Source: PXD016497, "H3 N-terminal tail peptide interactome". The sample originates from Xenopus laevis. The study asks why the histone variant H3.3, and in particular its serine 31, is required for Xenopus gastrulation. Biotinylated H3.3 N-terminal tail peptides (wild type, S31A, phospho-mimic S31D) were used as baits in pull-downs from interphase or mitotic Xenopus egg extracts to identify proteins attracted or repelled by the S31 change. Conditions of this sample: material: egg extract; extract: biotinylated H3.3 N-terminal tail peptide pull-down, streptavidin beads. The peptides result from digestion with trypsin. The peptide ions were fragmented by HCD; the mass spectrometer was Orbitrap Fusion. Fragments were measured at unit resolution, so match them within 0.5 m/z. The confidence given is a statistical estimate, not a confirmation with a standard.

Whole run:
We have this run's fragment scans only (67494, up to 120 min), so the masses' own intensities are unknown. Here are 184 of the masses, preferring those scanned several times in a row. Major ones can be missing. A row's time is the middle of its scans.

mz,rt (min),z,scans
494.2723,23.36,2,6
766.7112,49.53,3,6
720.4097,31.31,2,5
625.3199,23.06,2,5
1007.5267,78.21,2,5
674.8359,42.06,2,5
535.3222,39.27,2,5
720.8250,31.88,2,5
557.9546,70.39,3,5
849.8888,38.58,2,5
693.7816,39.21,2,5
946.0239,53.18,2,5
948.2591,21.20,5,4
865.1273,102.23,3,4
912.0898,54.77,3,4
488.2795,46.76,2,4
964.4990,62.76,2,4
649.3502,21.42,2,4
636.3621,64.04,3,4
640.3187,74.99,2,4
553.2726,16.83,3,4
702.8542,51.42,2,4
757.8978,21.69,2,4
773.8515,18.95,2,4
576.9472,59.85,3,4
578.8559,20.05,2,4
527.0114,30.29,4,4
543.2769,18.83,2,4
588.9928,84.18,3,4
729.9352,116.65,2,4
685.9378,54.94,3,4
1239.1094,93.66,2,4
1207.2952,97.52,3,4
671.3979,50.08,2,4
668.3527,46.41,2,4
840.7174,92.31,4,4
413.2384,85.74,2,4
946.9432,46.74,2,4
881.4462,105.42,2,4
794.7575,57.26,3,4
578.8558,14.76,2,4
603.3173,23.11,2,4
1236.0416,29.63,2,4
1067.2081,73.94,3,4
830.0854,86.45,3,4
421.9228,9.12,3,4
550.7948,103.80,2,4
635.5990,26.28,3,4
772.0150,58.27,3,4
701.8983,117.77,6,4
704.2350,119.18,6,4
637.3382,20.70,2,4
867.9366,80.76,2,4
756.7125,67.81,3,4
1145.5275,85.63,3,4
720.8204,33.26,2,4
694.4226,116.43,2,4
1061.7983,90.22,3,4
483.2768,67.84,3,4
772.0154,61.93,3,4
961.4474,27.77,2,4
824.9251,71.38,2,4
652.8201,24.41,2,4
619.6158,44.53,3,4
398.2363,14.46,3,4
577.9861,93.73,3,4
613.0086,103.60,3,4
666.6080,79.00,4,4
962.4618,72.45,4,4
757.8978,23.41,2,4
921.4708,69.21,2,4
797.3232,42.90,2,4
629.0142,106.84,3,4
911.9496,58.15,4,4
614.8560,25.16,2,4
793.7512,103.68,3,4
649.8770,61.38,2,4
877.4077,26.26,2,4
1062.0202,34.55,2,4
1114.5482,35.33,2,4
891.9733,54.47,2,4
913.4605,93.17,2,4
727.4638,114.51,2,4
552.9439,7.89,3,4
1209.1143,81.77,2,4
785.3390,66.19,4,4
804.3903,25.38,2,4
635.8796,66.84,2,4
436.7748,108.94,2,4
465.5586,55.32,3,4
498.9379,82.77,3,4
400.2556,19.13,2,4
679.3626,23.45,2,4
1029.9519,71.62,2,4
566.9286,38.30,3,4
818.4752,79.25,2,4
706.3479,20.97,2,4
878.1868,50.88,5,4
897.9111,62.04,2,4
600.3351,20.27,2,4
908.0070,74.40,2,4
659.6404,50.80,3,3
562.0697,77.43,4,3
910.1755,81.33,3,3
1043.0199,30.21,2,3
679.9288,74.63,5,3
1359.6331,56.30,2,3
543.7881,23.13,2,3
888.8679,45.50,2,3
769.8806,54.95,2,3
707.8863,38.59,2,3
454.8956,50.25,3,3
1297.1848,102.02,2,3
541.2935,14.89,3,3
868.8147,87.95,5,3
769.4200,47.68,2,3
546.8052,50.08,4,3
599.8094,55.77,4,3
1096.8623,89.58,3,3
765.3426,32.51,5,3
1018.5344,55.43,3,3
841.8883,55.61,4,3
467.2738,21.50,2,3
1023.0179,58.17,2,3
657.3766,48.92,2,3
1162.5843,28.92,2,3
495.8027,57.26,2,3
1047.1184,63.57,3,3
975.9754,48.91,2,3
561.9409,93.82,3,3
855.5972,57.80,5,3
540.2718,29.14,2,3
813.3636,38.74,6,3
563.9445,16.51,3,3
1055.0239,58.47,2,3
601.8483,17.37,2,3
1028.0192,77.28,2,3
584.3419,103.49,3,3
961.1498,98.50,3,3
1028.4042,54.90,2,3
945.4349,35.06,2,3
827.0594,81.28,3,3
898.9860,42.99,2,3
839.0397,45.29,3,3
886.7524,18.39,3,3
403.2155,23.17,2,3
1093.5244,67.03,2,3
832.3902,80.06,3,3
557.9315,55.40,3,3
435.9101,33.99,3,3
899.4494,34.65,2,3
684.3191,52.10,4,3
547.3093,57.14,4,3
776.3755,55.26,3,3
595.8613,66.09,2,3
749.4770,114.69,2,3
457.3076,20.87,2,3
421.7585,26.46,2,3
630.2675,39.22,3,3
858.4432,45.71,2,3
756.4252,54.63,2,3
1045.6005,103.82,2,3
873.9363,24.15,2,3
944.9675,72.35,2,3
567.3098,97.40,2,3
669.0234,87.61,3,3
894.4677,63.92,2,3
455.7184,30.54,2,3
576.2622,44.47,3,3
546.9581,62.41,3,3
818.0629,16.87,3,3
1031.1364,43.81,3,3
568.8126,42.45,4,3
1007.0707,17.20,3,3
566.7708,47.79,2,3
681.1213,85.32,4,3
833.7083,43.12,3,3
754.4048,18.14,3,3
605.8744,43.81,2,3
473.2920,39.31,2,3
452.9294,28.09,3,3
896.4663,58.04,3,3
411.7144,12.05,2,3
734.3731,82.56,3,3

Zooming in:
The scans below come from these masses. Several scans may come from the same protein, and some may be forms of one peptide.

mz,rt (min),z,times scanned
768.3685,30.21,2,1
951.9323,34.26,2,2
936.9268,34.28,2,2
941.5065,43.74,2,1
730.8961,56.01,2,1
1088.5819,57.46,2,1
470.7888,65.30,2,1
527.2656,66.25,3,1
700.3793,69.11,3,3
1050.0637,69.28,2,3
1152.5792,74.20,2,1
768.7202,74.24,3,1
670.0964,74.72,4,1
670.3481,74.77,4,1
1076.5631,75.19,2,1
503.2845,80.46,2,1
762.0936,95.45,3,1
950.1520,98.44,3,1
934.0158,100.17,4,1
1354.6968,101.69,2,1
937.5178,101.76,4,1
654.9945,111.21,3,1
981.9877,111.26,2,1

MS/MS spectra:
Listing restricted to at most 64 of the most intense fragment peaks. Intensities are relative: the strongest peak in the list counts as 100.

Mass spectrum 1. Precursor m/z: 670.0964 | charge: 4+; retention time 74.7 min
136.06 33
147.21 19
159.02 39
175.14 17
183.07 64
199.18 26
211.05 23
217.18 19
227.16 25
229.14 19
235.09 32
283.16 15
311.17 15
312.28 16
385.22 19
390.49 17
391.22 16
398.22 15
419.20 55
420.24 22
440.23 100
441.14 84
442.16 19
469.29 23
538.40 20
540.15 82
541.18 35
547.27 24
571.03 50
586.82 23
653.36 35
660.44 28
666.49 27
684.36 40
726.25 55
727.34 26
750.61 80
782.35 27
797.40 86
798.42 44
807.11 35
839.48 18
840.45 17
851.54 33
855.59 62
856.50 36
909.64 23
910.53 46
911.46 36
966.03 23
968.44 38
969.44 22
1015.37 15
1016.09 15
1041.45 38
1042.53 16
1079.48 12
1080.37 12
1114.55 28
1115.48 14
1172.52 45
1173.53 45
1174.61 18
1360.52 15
Best candidate: SVPHYAAIEPLGNGVMMISYKPFR
Reliability: high
Marked peaks:
175.14,y1
419.20,y3
547.27,y4
797.40,y6
910.53,y7
1041.45,y8
1172.52,y9
586.82,y9^2
750.61,y13^2
807.11,y14^2
538.40,y14^3
855.59,y15^2
211.05,b4^2
726.25,b7
839.48,b8
968.44,b9
666.49,b13-H2O^2
159.02,a2
136.06,Y immonium
727.34,b7 iso1
798.42,y6 iso1
969.44,b9 iso1
1042.53,y8 iso1

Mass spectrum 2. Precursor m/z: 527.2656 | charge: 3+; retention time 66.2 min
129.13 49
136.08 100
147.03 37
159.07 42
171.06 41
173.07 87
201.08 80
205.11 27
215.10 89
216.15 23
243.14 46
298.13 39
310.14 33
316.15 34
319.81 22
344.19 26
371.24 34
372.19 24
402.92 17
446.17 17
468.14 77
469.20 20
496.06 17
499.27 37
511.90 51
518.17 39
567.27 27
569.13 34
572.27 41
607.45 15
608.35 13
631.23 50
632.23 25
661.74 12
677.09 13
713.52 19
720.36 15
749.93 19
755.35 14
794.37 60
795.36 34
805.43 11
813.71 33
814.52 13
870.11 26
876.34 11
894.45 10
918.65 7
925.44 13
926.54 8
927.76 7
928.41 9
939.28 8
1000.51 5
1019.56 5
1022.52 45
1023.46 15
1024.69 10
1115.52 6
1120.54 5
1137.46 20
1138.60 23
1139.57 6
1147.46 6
Best candidate: LETVDPMYIFHSK
Reliability: high
Marked peaks:
147.03,y1
371.24,y3
518.17,y4
631.23,y5
794.37,y6
925.44,y7
1022.52,y8
511.90,y8^2
1137.46,y9
569.13,y9^2
243.14,b2
344.19,b3
129.13,y1-H2O
1120.54,y9-NH3
215.10,a2
316.15,a3
136.08,Y immonium
632.23,y5 iso1
795.36,y6 iso1
926.54,y7 iso1
1023.46,y8 iso1

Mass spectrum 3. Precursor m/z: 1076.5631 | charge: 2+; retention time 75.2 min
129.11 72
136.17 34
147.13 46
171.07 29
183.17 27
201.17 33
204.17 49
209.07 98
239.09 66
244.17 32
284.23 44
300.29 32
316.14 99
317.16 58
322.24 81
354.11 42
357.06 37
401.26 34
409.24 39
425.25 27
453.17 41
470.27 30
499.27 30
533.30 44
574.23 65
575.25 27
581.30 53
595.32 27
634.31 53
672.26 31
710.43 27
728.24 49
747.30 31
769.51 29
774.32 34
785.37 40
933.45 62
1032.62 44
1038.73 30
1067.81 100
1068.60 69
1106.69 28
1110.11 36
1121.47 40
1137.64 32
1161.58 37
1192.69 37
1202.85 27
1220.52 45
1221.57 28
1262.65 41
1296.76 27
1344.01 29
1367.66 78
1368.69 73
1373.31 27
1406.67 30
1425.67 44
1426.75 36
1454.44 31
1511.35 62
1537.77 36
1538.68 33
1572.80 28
Best candidate: LSDIGEGITEVTVKDWYVK
Reliability: high
Marked peaks:
147.13,y1
409.24,y3
595.32,y4
710.43,y5
1038.73,y8
1137.64,y9
1367.66,y11
1537.77,y13
769.51,y13^2
201.17,b2
316.14,b3
672.26,b7
785.37,b8
129.11,y1-H2O
183.17,b2-H2O
1296.76,b13-H2O
1067.81,p-H2O^2
136.17,Y immonium
1368.69,y11 iso1
1538.68,y13 iso1

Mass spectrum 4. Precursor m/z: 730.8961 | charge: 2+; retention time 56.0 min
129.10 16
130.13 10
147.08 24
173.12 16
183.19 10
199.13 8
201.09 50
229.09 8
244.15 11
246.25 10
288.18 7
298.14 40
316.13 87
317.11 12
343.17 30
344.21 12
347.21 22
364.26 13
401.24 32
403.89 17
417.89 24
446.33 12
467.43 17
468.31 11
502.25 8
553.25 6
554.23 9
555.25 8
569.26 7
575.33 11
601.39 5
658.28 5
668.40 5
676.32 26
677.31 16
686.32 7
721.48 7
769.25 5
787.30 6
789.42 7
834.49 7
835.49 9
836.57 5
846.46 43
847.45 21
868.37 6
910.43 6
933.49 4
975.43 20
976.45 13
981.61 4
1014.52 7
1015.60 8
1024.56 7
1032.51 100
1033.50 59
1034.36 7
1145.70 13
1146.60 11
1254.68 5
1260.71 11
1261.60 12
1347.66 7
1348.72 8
Relative to scan 3, this peptide measures about 691.33 Da lighter. Shared peaks include scan 3's b2, b3 and y1. Shifted by that mass: that scan's y8 to 347.21 (y3 here), y9 to 446.33 (y4 here), y11 to 676.32 (y6 here), y13 to 846.46 (y8 here).
Best candidate: LSDIGEGITEVTVK
Reliability: high
Marked peaks:
147.08,y1
246.25,y2
347.21,y3
446.33,y4
575.33,y5
676.32,y6
789.42,y7
846.46,y8
975.43,y9
1032.51,y10
1145.70,y11
1260.71,y12
1347.66,y13
201.09,b2
316.13,b3
129.10,y1-H2O
229.09,y2-NH3
658.28,y6-H2O
1014.52,y10-H2O
183.19,b2-H2O
298.14,b3-H2O
868.37,b9-H2O
173.12,a2
288.18,a3
401.24,a4
847.45,y8 iso1
976.45,y9 iso1
1033.50,y10 iso1
1146.60,y11 iso1

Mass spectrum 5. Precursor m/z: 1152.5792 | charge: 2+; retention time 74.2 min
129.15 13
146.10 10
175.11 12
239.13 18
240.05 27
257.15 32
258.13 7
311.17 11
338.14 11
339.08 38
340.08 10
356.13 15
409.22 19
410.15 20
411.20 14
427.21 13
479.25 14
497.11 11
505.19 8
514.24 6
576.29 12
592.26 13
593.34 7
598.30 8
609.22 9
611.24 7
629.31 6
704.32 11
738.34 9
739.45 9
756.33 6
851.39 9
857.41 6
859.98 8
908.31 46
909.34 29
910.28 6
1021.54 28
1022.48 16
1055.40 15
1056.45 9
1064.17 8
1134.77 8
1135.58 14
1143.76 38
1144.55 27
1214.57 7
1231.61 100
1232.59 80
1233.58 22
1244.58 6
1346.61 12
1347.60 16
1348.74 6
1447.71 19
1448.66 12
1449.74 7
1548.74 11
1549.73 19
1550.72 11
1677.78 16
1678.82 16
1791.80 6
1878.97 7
Best candidate: QQVASLETTDPILGFQASNER
Reliability: high
Marked peaks:
175.11,y1
505.19,y4
576.29,y5
704.32,y6
851.39,y7
908.31,y8
1021.54,y9
1231.61,y11
1346.61,y12
1447.71,y13
1548.74,y14
1677.78,y15
257.15,b2
356.13,b3
427.21,b4
514.24,b5
756.33,b7
857.41,b8
1214.57,y11-NH3
239.13,b2-H2O
240.05,b2-NH3
338.14,b3-H2O
339.08,b3-NH3
409.22,b4-H2O
410.15,b4-NH3
497.11,b5-NH3
609.22,b6-H2O
738.34,b7-H2O
739.45,b7-NH3
1055.40,b10-H2O
1143.76,p-H2O^2
909.34,y8 iso1
1022.48,y9 iso1
1232.59,y11 iso1
1448.66,y13 iso1
1678.82,y15 iso1

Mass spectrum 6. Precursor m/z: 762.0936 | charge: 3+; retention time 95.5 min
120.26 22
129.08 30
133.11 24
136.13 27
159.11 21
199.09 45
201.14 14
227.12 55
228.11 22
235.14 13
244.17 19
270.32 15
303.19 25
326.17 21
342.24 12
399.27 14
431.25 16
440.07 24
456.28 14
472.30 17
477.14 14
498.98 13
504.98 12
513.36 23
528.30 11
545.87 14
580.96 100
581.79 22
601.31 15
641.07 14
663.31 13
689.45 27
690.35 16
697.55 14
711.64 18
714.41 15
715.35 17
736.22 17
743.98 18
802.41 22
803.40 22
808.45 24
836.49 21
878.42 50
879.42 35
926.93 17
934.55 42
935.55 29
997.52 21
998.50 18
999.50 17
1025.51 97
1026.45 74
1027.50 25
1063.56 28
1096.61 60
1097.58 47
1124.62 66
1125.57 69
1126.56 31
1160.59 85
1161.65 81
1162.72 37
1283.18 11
Best candidate: NATGPRPALFVPEVSFELLVK
Reliability: fairly high
Marked peaks:
472.30,y4
601.31,y5
934.55,y8
1063.56,y9
1160.59,y10
580.96,y10^2
878.42,b9
1025.51,b10
513.36,b10^2
1124.62,b11
129.08,y1-H2O
342.24,y3-NH3
326.17,b4-H2O
879.42,b9 iso1
935.55,y8 iso1
1026.45,b10 iso1

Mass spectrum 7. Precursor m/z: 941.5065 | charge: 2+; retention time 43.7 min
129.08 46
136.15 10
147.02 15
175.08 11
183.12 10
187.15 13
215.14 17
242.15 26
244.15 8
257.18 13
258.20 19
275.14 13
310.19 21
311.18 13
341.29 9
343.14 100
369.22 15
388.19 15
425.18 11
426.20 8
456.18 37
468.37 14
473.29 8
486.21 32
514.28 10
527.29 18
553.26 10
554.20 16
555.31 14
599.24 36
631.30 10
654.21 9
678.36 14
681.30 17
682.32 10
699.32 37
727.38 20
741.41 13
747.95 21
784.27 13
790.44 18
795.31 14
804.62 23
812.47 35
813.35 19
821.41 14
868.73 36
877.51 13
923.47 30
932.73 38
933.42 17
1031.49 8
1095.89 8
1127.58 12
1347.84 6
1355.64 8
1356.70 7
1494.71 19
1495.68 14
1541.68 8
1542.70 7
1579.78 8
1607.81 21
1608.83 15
Best candidate: KIVADSIRDEYGFLQK
Reliability: high
Marked peaks:
147.02,y1
275.14,y2
388.19,y3
1355.64,y11
678.36,y11^2
1541.68,y13
821.41,y14^2
877.51,y15^2
242.15,b2
341.29,b3
527.29,b5
727.38,b7
1127.58,b10
1347.84,b12
1494.71,b13
747.95,b13^2
1607.81,b14
804.62,b14^2
129.08,y1-H2O
257.18,y2-H2O
258.20,y2-NH3
699.32,a7
1579.78,a14
868.73,b15^2 or y15-H2O^2
932.73,p-H2O^2
136.15,Y immonium
1356.70,y11 iso1
1495.68,b13 iso1
1542.70,y13 iso1
1608.83,b14 iso1

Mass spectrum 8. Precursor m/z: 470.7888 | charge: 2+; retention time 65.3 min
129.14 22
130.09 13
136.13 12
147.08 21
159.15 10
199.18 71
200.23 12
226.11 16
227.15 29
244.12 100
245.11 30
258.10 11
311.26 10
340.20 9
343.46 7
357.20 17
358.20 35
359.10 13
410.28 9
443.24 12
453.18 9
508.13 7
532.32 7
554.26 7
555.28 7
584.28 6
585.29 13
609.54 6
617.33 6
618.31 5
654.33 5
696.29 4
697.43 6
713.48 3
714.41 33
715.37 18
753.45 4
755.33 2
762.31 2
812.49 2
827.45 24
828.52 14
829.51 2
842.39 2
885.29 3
Best candidate: ILEDLLPK
Reliability: high
Marked peaks:
147.08,y1
244.12,y2
357.20,y3
585.29,y5
714.41,y6
358.20,y6^2
827.45,y7
227.15,b2
584.28,b5
697.43,b6
129.14,y1-H2O
226.11,y2-H2O
340.20,y3-NH3
696.29,y6-H2O
453.18,b4-H2O
199.18,a2
443.24,a4
715.37,y6 iso1
828.52,y7 iso1

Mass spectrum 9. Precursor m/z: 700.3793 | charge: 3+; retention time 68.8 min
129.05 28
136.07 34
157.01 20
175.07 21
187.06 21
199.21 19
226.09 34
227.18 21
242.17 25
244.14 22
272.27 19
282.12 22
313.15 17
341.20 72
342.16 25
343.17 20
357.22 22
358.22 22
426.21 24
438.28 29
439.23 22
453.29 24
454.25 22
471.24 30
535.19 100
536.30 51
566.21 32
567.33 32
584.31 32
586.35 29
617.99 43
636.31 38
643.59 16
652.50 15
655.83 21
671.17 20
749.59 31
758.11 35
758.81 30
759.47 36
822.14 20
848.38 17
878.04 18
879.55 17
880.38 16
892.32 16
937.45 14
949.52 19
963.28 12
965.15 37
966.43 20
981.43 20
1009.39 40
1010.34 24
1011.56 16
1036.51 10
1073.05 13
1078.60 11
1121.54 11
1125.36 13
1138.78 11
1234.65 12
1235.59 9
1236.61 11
Best candidate: QTGAILPPSPQMEITPPPPK
Reliability: high
Marked peaks:
244.14,y2
341.20,y3
438.28,y4
535.19,y5
636.31,y6
1009.39,y9
1234.65,y11
617.99,y11^2
758.11,y14^2
471.24,b5
584.31,b6
129.05,y1-H2O
226.09,y2-H2O
652.50,y12-H2O^2
453.29,b5-H2O
566.21,b6-H2O
567.33,b6-NH3
848.38,b9-NH3
749.59,y7 or y14-H2O^2
1010.34,y9 iso1
1235.59,y11 iso1

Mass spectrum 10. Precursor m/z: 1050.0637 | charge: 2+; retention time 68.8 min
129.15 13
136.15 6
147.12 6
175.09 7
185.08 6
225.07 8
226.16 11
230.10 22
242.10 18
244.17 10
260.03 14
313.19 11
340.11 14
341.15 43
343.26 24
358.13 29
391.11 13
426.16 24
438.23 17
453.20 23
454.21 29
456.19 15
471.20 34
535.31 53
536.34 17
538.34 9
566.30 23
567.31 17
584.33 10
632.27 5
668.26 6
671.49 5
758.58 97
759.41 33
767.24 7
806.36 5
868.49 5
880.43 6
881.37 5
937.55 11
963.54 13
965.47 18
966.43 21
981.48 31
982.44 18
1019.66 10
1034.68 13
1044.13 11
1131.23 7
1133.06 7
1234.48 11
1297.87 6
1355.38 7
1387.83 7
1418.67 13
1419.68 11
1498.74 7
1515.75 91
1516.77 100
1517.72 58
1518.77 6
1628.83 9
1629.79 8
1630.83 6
The same neutral mass as scan 9, in a different charge state and at about the same time. Shared peaks include scan 9's b5, b6, y2, y3, y4, y5, y11 and y14^2.
Best candidate: QTGAILPPSPQMEITPPPPK
Reliability: high
Marked peaks:
147.12,y1
244.17,y2
341.15,y3
438.23,y4
535.31,y5
1234.48,y11
1418.67,y13
1515.75,y14
758.58,y14^2
1628.83,y15
230.10,b2
358.13,b4
471.20,b5
584.33,b6
129.15,y1-H2O
226.16,y2-H2O
1498.74,y14-NH3
340.11,b4-H2O
453.20,b5-H2O
454.21,b5-NH3
566.30,b6-H2O
536.34,y5 iso1
1419.68,y13 iso1
1516.77,y14 iso1
1629.79,y15 iso1

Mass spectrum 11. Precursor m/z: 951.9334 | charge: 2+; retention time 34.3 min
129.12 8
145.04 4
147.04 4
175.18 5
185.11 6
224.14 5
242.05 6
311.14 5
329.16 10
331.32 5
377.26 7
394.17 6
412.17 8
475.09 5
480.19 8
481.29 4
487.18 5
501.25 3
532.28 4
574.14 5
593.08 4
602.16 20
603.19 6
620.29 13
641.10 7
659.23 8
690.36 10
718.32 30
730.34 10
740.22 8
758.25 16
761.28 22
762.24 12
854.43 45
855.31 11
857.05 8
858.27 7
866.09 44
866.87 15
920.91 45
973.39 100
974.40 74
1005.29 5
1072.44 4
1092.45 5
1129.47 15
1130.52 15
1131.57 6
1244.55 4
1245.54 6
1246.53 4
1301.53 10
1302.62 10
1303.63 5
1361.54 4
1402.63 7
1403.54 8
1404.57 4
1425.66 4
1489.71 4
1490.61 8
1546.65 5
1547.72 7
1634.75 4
Best candidate: TAPSGSTGDGVPDAGTGNWR
Reliability: high
Marked peaks:
175.18,y1
475.09,y3
532.28,y4
690.36,y6
761.28,y7
973.39,y9
1072.44,y10
1129.47,y11
1244.55,y12
1301.53,y13
1402.63,y14
1489.71,y15
1546.65,y16
866.09,y18^2
501.25,b6
602.16,b7
659.23,b8
857.05,y18-H2O^2
641.10,b8-H2O
145.04,a2
242.05,a3
329.16,a4
574.14,a7
603.19,b7 iso1
762.24,y7 iso1
974.40,y9 iso1

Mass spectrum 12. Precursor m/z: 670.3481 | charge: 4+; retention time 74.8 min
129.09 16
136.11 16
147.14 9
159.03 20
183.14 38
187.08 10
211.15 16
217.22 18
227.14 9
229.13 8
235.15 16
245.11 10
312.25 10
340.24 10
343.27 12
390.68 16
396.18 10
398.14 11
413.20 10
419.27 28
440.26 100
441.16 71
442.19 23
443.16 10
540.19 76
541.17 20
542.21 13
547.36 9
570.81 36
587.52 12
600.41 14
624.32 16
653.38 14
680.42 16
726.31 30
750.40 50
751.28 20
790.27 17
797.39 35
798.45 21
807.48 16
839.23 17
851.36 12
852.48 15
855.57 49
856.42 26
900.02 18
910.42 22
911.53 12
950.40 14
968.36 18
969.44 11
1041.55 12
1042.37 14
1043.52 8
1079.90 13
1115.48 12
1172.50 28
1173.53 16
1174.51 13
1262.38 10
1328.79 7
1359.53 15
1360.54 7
Best candidate: SVPHYAAIEPLGNGVMMISYKPFR at M+1
Reliability: high
Marked peaks:
419.27,y3
547.36,y4
797.39,y6
910.42,y7
1041.55,y8
1172.50,y9
1328.79,y11
750.40,y13^2
855.57,y15^2
570.81,y15^3
187.08,b2
211.15,b4^2
726.31,b7
839.23,b8
968.36,b9
950.40,b9-H2O
159.03,a2
136.11,Y immonium
798.45,y6 iso1
911.53,y7 iso1
969.44,b9 iso1
1173.53,y9 iso1

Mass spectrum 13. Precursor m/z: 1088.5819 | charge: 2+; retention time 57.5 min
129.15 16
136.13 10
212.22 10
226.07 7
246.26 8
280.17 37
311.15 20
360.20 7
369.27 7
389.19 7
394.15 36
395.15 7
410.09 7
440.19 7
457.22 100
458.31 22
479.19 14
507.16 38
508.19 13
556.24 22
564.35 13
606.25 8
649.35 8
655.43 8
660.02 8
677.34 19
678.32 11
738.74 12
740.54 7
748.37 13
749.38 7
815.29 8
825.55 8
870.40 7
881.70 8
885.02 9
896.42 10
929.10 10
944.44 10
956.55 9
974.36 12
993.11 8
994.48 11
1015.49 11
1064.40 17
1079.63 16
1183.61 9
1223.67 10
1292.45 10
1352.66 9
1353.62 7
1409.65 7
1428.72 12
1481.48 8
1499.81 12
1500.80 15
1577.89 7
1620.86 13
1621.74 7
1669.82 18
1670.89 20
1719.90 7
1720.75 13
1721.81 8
Best candidate: AAHNIGIAMDTQQGLVVPNVK
Reliability: high
Marked peaks:
246.26,y2
360.20,y3
457.22,y4
556.24,y5
655.43,y6
825.55,y8
1428.72,y13
1499.81,y14
1669.82,y16
280.17,b3
394.15,b4
507.16,b5
564.35,b6
677.34,b7
748.37,b8
994.48,b10
1223.67,b12
1620.86,b16
1719.90,b17
1015.49,b20^2
129.15,y1-H2O
440.19,y4-NH3
479.19,a5
649.35,a7 or y12^2
1079.63,p-H2O^2
395.15,b4 iso1
458.31,y4 iso1
508.19,b5 iso1
678.32,b7 iso1
749.38,b8 iso1
1621.74,b16 iso1
1670.89,y16 iso1

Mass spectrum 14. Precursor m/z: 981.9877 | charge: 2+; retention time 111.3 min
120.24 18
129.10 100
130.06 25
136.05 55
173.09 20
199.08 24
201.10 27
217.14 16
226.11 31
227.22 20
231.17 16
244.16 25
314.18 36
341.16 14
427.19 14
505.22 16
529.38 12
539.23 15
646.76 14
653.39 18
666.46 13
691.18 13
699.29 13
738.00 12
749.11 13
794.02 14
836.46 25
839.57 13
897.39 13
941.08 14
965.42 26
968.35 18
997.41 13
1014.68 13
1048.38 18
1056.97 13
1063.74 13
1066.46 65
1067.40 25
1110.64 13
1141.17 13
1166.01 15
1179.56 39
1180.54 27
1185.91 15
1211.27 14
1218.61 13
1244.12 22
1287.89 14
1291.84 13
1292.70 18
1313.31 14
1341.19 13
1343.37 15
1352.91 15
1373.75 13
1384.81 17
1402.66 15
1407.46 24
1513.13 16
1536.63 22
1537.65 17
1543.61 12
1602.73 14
Best candidate: SLLLEDLLTESEDMAQR
Reliability: high
Marked peaks:
505.22,y4
836.46,y7
965.42,y8
1066.46,y9
1179.56,y10
1292.70,y11
646.76,y11^2
1536.63,y13
201.10,b2
314.18,b3
427.19,b4
653.39,b6-H2O
173.09,a2
1067.40,y9 iso1
1180.54,y10 iso1
1537.65,y13 iso1

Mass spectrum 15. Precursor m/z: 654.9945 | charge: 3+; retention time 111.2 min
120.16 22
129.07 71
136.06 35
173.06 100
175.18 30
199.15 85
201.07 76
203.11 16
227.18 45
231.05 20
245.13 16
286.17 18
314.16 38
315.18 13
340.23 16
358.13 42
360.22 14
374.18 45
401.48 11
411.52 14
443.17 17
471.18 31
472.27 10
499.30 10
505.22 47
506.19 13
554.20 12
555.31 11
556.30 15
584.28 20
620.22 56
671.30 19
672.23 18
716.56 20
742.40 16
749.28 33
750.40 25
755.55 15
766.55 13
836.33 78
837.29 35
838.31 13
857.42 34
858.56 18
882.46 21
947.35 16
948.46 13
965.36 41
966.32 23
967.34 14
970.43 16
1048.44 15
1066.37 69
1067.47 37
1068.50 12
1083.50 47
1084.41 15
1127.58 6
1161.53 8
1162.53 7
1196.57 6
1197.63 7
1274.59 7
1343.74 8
Same neutral mass as scan 14, at another charge and at about the same time. The peaks in common include scan 14's b2, b3, y4, y7, y8 and y9.
Best candidate: SLLLEDLLTESEDMAQR
Reliability: high
Marked peaks:
175.18,y1
374.18,y3
505.22,y4
620.22,y5
749.28,y6
836.33,y7
965.36,y8
1066.37,y9
201.07,b2
314.16,b3
556.30,b5
671.30,b6
1127.58,b10
1343.74,b12
947.35,y8-H2O
1048.44,y9-H2O
1274.59,y11-H2O
1196.57,b11-H2O
1197.63,b11-NH3
173.06,a2
286.17,a3
506.19,y4 iso1
837.29,y7 iso1
966.32,y8 iso1
1067.47,y9 iso1

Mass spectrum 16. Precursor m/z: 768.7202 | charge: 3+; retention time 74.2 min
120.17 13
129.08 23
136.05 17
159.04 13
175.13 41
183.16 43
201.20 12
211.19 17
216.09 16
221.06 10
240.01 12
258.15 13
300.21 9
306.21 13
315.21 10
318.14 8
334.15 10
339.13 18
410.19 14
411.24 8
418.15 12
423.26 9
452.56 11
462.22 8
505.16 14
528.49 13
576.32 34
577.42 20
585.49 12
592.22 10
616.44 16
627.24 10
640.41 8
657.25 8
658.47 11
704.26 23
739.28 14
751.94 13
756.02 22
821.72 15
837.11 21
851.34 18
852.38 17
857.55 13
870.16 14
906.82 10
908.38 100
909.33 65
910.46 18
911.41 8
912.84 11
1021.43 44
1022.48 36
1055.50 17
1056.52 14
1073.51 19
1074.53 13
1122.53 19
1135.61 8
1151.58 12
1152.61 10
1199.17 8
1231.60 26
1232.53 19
The same neutral mass as scan 5, at another charge and at about the same time. Shared peaks include scan 5's y1, y4, y5, y6, y7, y8, y9 and y11.
Best candidate: QQVASLETTDPILGFQASNER
Reliability: high
Marked peaks:
175.13,y1
418.15,y3
505.16,y4
576.32,y5
704.26,y6
851.34,y7
908.38,y8
1021.43,y9
1231.60,y11
616.44,y11^2
627.24,b6
1073.51,b10
240.01,b2-NH3
339.13,b3-NH3
410.19,b4-NH3
739.28,b7-NH3
1055.50,b10-H2O
120.17,F immonium
909.33,y8 iso1
1022.48,y9 iso1
1056.52,b10-H2O iso1
1074.53,b10 iso1
1232.53,y11 iso1

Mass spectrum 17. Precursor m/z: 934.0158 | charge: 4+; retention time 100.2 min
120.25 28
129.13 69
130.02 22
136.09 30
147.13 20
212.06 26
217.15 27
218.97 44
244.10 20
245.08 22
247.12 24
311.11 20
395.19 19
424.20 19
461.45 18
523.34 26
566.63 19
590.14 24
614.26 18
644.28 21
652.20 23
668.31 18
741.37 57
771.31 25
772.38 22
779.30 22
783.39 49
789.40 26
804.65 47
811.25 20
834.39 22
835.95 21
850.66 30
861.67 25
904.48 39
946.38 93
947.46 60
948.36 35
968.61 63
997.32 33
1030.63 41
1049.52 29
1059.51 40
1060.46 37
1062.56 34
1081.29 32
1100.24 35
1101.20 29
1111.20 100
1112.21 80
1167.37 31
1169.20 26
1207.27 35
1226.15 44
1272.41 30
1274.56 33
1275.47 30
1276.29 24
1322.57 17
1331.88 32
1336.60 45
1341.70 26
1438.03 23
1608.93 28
Best candidate: VFSPNVVNLTLVDLPGMTKVPVGDQPKDIEIQIR at M+1
Reliability: fairly high
Marked peaks:
771.31,y6
804.65,y14^2
968.61,y17^2
1062.56,y19^2
1111.20,y20^2
741.37,y20^3
1274.56,y23^2
997.32,y27^3
1030.63,y28^3
247.12,b2
644.28,b6
1608.93,b15
218.97,a2
120.25,F immonium

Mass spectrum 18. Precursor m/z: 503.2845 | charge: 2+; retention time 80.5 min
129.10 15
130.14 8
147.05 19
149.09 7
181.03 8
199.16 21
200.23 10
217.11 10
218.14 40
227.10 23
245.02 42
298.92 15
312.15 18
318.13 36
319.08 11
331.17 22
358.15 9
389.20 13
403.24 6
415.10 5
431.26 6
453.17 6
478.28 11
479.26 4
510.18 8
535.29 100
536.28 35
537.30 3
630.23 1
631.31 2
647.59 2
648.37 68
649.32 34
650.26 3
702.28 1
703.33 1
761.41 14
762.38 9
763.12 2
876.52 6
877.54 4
Best candidate: EDILGFLAK
Reliability: high
Marked peaks:
147.05,y1
218.14,y2
331.17,y3
478.28,y4
535.29,y5
648.37,y6
761.41,y7
876.52,y8
245.02,b2
358.15,b3
129.10,y1-H2O
631.31,y6-NH3
227.10,b2-H2O
453.17,b4-H2O
510.18,b5-H2O
217.11,a2
479.26,y4 iso1
536.28,y5 iso1
649.32,y6 iso1
762.38,y7 iso1
877.54,y8 iso1

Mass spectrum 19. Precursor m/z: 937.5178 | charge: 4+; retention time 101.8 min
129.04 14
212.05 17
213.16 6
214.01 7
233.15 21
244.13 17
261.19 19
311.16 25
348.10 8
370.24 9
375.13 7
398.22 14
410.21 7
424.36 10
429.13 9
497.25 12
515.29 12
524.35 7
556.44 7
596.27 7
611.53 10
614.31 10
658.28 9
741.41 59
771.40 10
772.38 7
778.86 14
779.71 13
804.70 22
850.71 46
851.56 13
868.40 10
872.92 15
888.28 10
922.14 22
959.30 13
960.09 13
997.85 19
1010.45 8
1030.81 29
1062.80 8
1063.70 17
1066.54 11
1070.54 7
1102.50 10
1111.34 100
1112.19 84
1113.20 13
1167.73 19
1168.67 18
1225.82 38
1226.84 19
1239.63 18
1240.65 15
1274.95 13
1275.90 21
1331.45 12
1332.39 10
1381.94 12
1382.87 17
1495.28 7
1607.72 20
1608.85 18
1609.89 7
Best candidate: IFSPN[Deamidated]VVNLTLVDLPGMTKVPVGDQPKDIEIQIR
Reliability: low
Alternative assignments: IFSPNVVN[Deamidated]LTLVDLPGMTKVPVGDQPKDIEIQIR - very low; IFSPNVVNLTLVDLPGMTKVPVGDQ[Deamidated]PKDIEIQIR - very low; IFSPNVVNLTLVDLPGMTKVPVGDQPKDIEIQIR at M+1 - very low
Marked peaks (top candidate):
658.28,y5
771.40,y6
556.44,y9^2
1239.63,y10
1607.72,y14
804.70,y14^2
1062.80,y19^2
1167.73,y21^2
778.86,y21^3
1274.95,y23^2
1331.45,y24^2
1381.94,y25^2
1495.28,y27^2
261.19,b2
348.10,b3
1070.54,b20^2
398.22,y3-H2O
868.40,y7-H2O
233.15,a2
741.41,y20^3 or b7-NH3
1111.34,y20^2 or y9
1240.65,y10 iso1
1608.85,y14 iso1

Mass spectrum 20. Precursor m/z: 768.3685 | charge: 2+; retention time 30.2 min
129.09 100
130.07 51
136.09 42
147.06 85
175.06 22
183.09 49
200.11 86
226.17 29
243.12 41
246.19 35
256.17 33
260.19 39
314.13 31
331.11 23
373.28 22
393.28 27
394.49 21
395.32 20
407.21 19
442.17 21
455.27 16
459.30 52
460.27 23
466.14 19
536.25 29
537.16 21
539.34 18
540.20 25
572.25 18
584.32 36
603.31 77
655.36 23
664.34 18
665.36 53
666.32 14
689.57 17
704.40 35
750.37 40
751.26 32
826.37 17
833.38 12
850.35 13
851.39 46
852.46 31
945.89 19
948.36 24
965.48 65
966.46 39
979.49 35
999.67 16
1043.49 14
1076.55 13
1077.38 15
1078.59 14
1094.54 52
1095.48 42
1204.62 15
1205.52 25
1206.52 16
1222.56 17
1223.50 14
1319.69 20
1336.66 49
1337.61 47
Best candidate: AQNQENGEYEILK
Reliability: high
Marked peaks:
147.06,y1
260.19,y2
373.28,y3
665.36,y5
851.39,y7
965.48,y8
1094.54,y9
1222.56,y10
1336.66,y11
200.11,b2
314.13,b3
442.17,b4
129.09,y1-H2O
833.38,y7-H2O
1076.55,y9-H2O
1204.62,y10-H2O
1205.52,y10-NH3
1319.69,y11-NH3
183.09,b2-NH3
136.09,Y immonium
666.32,y5 iso1
852.46,y7 iso1
966.46,y8 iso1
1095.48,y9 iso1
1206.52,y10-NH3 iso1
1223.50,y10 iso1
1337.61,y11 iso1

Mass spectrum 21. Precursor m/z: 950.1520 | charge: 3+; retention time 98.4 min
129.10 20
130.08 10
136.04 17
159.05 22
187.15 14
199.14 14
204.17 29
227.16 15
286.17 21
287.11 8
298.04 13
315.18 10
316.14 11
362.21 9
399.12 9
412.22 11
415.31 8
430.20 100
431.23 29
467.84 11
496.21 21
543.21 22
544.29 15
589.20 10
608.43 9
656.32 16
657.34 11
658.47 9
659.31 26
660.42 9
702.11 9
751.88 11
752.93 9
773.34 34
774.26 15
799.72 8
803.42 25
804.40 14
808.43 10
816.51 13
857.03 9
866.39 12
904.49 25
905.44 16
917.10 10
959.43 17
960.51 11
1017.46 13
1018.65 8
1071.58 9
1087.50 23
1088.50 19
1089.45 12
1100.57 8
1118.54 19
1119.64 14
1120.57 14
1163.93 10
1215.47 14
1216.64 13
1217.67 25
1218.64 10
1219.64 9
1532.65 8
Best candidate: REPLYNWQQTGEEVTLTFLLPEGK
Reliability: high
Marked peaks:
204.17,y2
430.20,y4
543.21,y5
656.32,y6
803.42,y7
904.49,y8
1017.46,y9
1118.54,y10
1217.67,y11
1532.65,y14
286.17,b2
496.21,b4
659.31,b5
773.34,b6
959.43,b7
1087.50,b8
1215.47,b9
608.43,b9^2
751.88,b12^2
816.51,b13^2
866.39,b14^2
316.14,y3-NH3
412.22,y4-H2O
1100.57,y10-H2O
857.03,b14-H2O^2
129.10,a1 or y1-H2O
136.04,Y immonium
159.05,W immonium
431.23,y4 iso1
660.42,b5 iso1
774.26,b6 iso1
804.40,y7 iso1
905.44,y8 iso1
960.51,b7 iso1
1018.65,y9 iso1
1088.50,b8 iso1
1119.64,y10 iso1
1216.64,b9 iso1
1218.64,y11 iso1

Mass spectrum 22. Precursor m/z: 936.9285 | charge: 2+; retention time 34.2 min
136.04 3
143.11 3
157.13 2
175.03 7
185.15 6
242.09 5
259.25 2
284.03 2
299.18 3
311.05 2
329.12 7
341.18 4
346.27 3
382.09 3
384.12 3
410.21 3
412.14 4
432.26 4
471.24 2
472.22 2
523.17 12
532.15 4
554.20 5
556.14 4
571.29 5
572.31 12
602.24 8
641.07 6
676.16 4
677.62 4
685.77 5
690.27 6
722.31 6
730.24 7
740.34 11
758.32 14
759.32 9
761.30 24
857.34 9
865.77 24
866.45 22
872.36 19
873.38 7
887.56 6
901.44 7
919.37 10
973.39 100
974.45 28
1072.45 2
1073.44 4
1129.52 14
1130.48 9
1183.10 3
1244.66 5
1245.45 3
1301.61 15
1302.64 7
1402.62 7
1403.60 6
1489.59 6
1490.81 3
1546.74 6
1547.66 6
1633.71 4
Best candidate: AAPSGSTGDGVPDAGTGNWR
Reliability: high
Marked peaks:
175.03,y1
532.15,y4
690.27,y6
761.30,y7
973.39,y9
1072.45,y10
1129.52,y11
1244.66,y12
1301.61,y13
1402.62,y14
1489.59,y15
1546.74,y16
1633.71,y17
865.77,y18^2
901.44,y19^2
143.11,b2
384.12,b5
471.24,b6
572.31,b7
157.13,y1-H2O
554.20,b7-H2O
299.18,a4
872.36,a11
857.34,y18-H2O^2 or y18-NH3^2
974.45,y9 iso1
1130.48,y11 iso1
1302.64,y13 iso1
1403.60,y14 iso1
1547.66,y16 iso1

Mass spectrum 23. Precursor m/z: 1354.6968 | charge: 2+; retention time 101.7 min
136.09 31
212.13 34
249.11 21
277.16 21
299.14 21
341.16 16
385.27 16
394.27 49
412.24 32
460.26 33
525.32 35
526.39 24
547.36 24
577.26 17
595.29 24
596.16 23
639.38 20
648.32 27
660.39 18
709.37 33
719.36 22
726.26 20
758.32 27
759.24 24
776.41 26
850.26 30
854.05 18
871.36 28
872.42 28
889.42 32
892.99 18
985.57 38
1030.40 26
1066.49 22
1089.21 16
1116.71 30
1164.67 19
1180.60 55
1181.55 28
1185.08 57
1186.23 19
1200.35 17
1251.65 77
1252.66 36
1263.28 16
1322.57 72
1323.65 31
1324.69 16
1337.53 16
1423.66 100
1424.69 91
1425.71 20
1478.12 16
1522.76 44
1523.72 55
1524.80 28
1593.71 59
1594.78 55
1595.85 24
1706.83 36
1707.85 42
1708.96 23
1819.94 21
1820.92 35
Best candidate: YISNPNSIILAVTAANTDMATSEALK
Reliability: high
Marked peaks:
460.26,y4
547.36,y5
648.32,y6
719.36,y7
1066.49,y10
1180.60,y11
1251.65,y12
1322.57,y13
1423.66,y14
1522.76,y15
1593.71,y16
1706.83,y17
854.05,y17^2
1819.94,y18
277.16,b2
776.41,b7
889.42,b8
758.32,b7-H2O
871.36,b8-H2O
872.42,b8-NH3
985.57,b9-NH3
249.11,a2
1181.55,y11 iso1
1252.66,y12 iso1
1323.65,y13 iso1
1424.69,y14 iso1
1594.78,y16 iso1
1707.85,y17 iso1

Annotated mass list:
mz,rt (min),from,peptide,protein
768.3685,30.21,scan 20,AQNQENGEYEILK,nudcd1
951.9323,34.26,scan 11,TAPSGSTGDGVPDAGTGNWR,a variant or close relative of dnm1l.L
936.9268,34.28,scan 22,AAPSGSTGDGVPDAGTGNWR,a variant or close relative of dnm1l.L
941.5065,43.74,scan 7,KIVADSIRDEYGFLQK,dnm1l.L
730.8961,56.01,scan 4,LSDIGEGITEVTVK,dbt.L
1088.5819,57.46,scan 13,AAHNIGIAMDTQQGLVVPNVK,dbt.L
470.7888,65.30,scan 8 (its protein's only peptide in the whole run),ILEDLLPK,fis1.L (rests on one peptide)
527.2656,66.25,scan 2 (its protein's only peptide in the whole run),LETVDPMYIFHSK,ube4b.L (rests on one peptide)
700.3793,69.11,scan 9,QTGAILPPSPQMEITPPPPK,dbt.L
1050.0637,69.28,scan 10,QTGAILPPSPQMEITPPPPK,dbt.L
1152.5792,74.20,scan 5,QQVASLETTDPILGFQASNER,nudcd1
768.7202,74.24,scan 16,QQVASLETTDPILGFQASNER,nudcd1
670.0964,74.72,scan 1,SVPHYAAIEPLGNGVMMISYKPFR,nudcd1
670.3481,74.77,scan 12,SVPHYAAIEPLGNGVMMISYKPFR at M+1,nudcd1
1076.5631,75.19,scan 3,LSDIGEGITEVTVKDWYVK,dbt.L
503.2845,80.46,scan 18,EDILGFLAK,dbt.L
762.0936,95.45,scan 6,NATGPRPALFVPEVSFELLVK,dnm1l.L
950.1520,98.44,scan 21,REPLYNWQQTGEEVTLTFLLPEGK,nudcd1
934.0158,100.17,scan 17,VFSPNVVNLTLVDLPGMTKVPVGDQPKDIEIQIR at M+1,a variant or close relative of dnm1l.L
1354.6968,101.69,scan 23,YISNPNSIILAVTAANTDMATSEALK,dnm1l.L
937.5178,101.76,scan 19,IFSPN[Deamidated]VVNLTLVDLPGMTKVPVGDQPKDIEIQIR (uncertain),"dnm1l.L, if the peptide is right"
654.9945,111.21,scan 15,SLLLEDLLTESEDMAQR,dnm1l.L
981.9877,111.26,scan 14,SLLLEDLLTESEDMAQR,dnm1l.L

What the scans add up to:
- Scans 1, 5, 12, 16, 20 and 21: 4 peptides of NudC domain-containing protein 1 (nudcd1, Q7T0S2). These scans cover residues 210-222, 230-253, 276-299 and 548-568 of its 586 residues.
- Scans 3, 4, 9, 10, 13 and 18: 5 peptides of Dihydrolipoamide acetyltransferase component of pyruvate dehydrogenase complex (dbt.L, Q642P5). These scans cover residues 68-86, 204-232 and 350-370 of its 492 residues.
- Scans 6, 7, 11, 14, 15, 17, 22 and 23: 7 peptides of Dynamin-1-like protein (dnm1l.L, A0A8J1MGP2) or of its close relatives. Scan 19 may belong here too.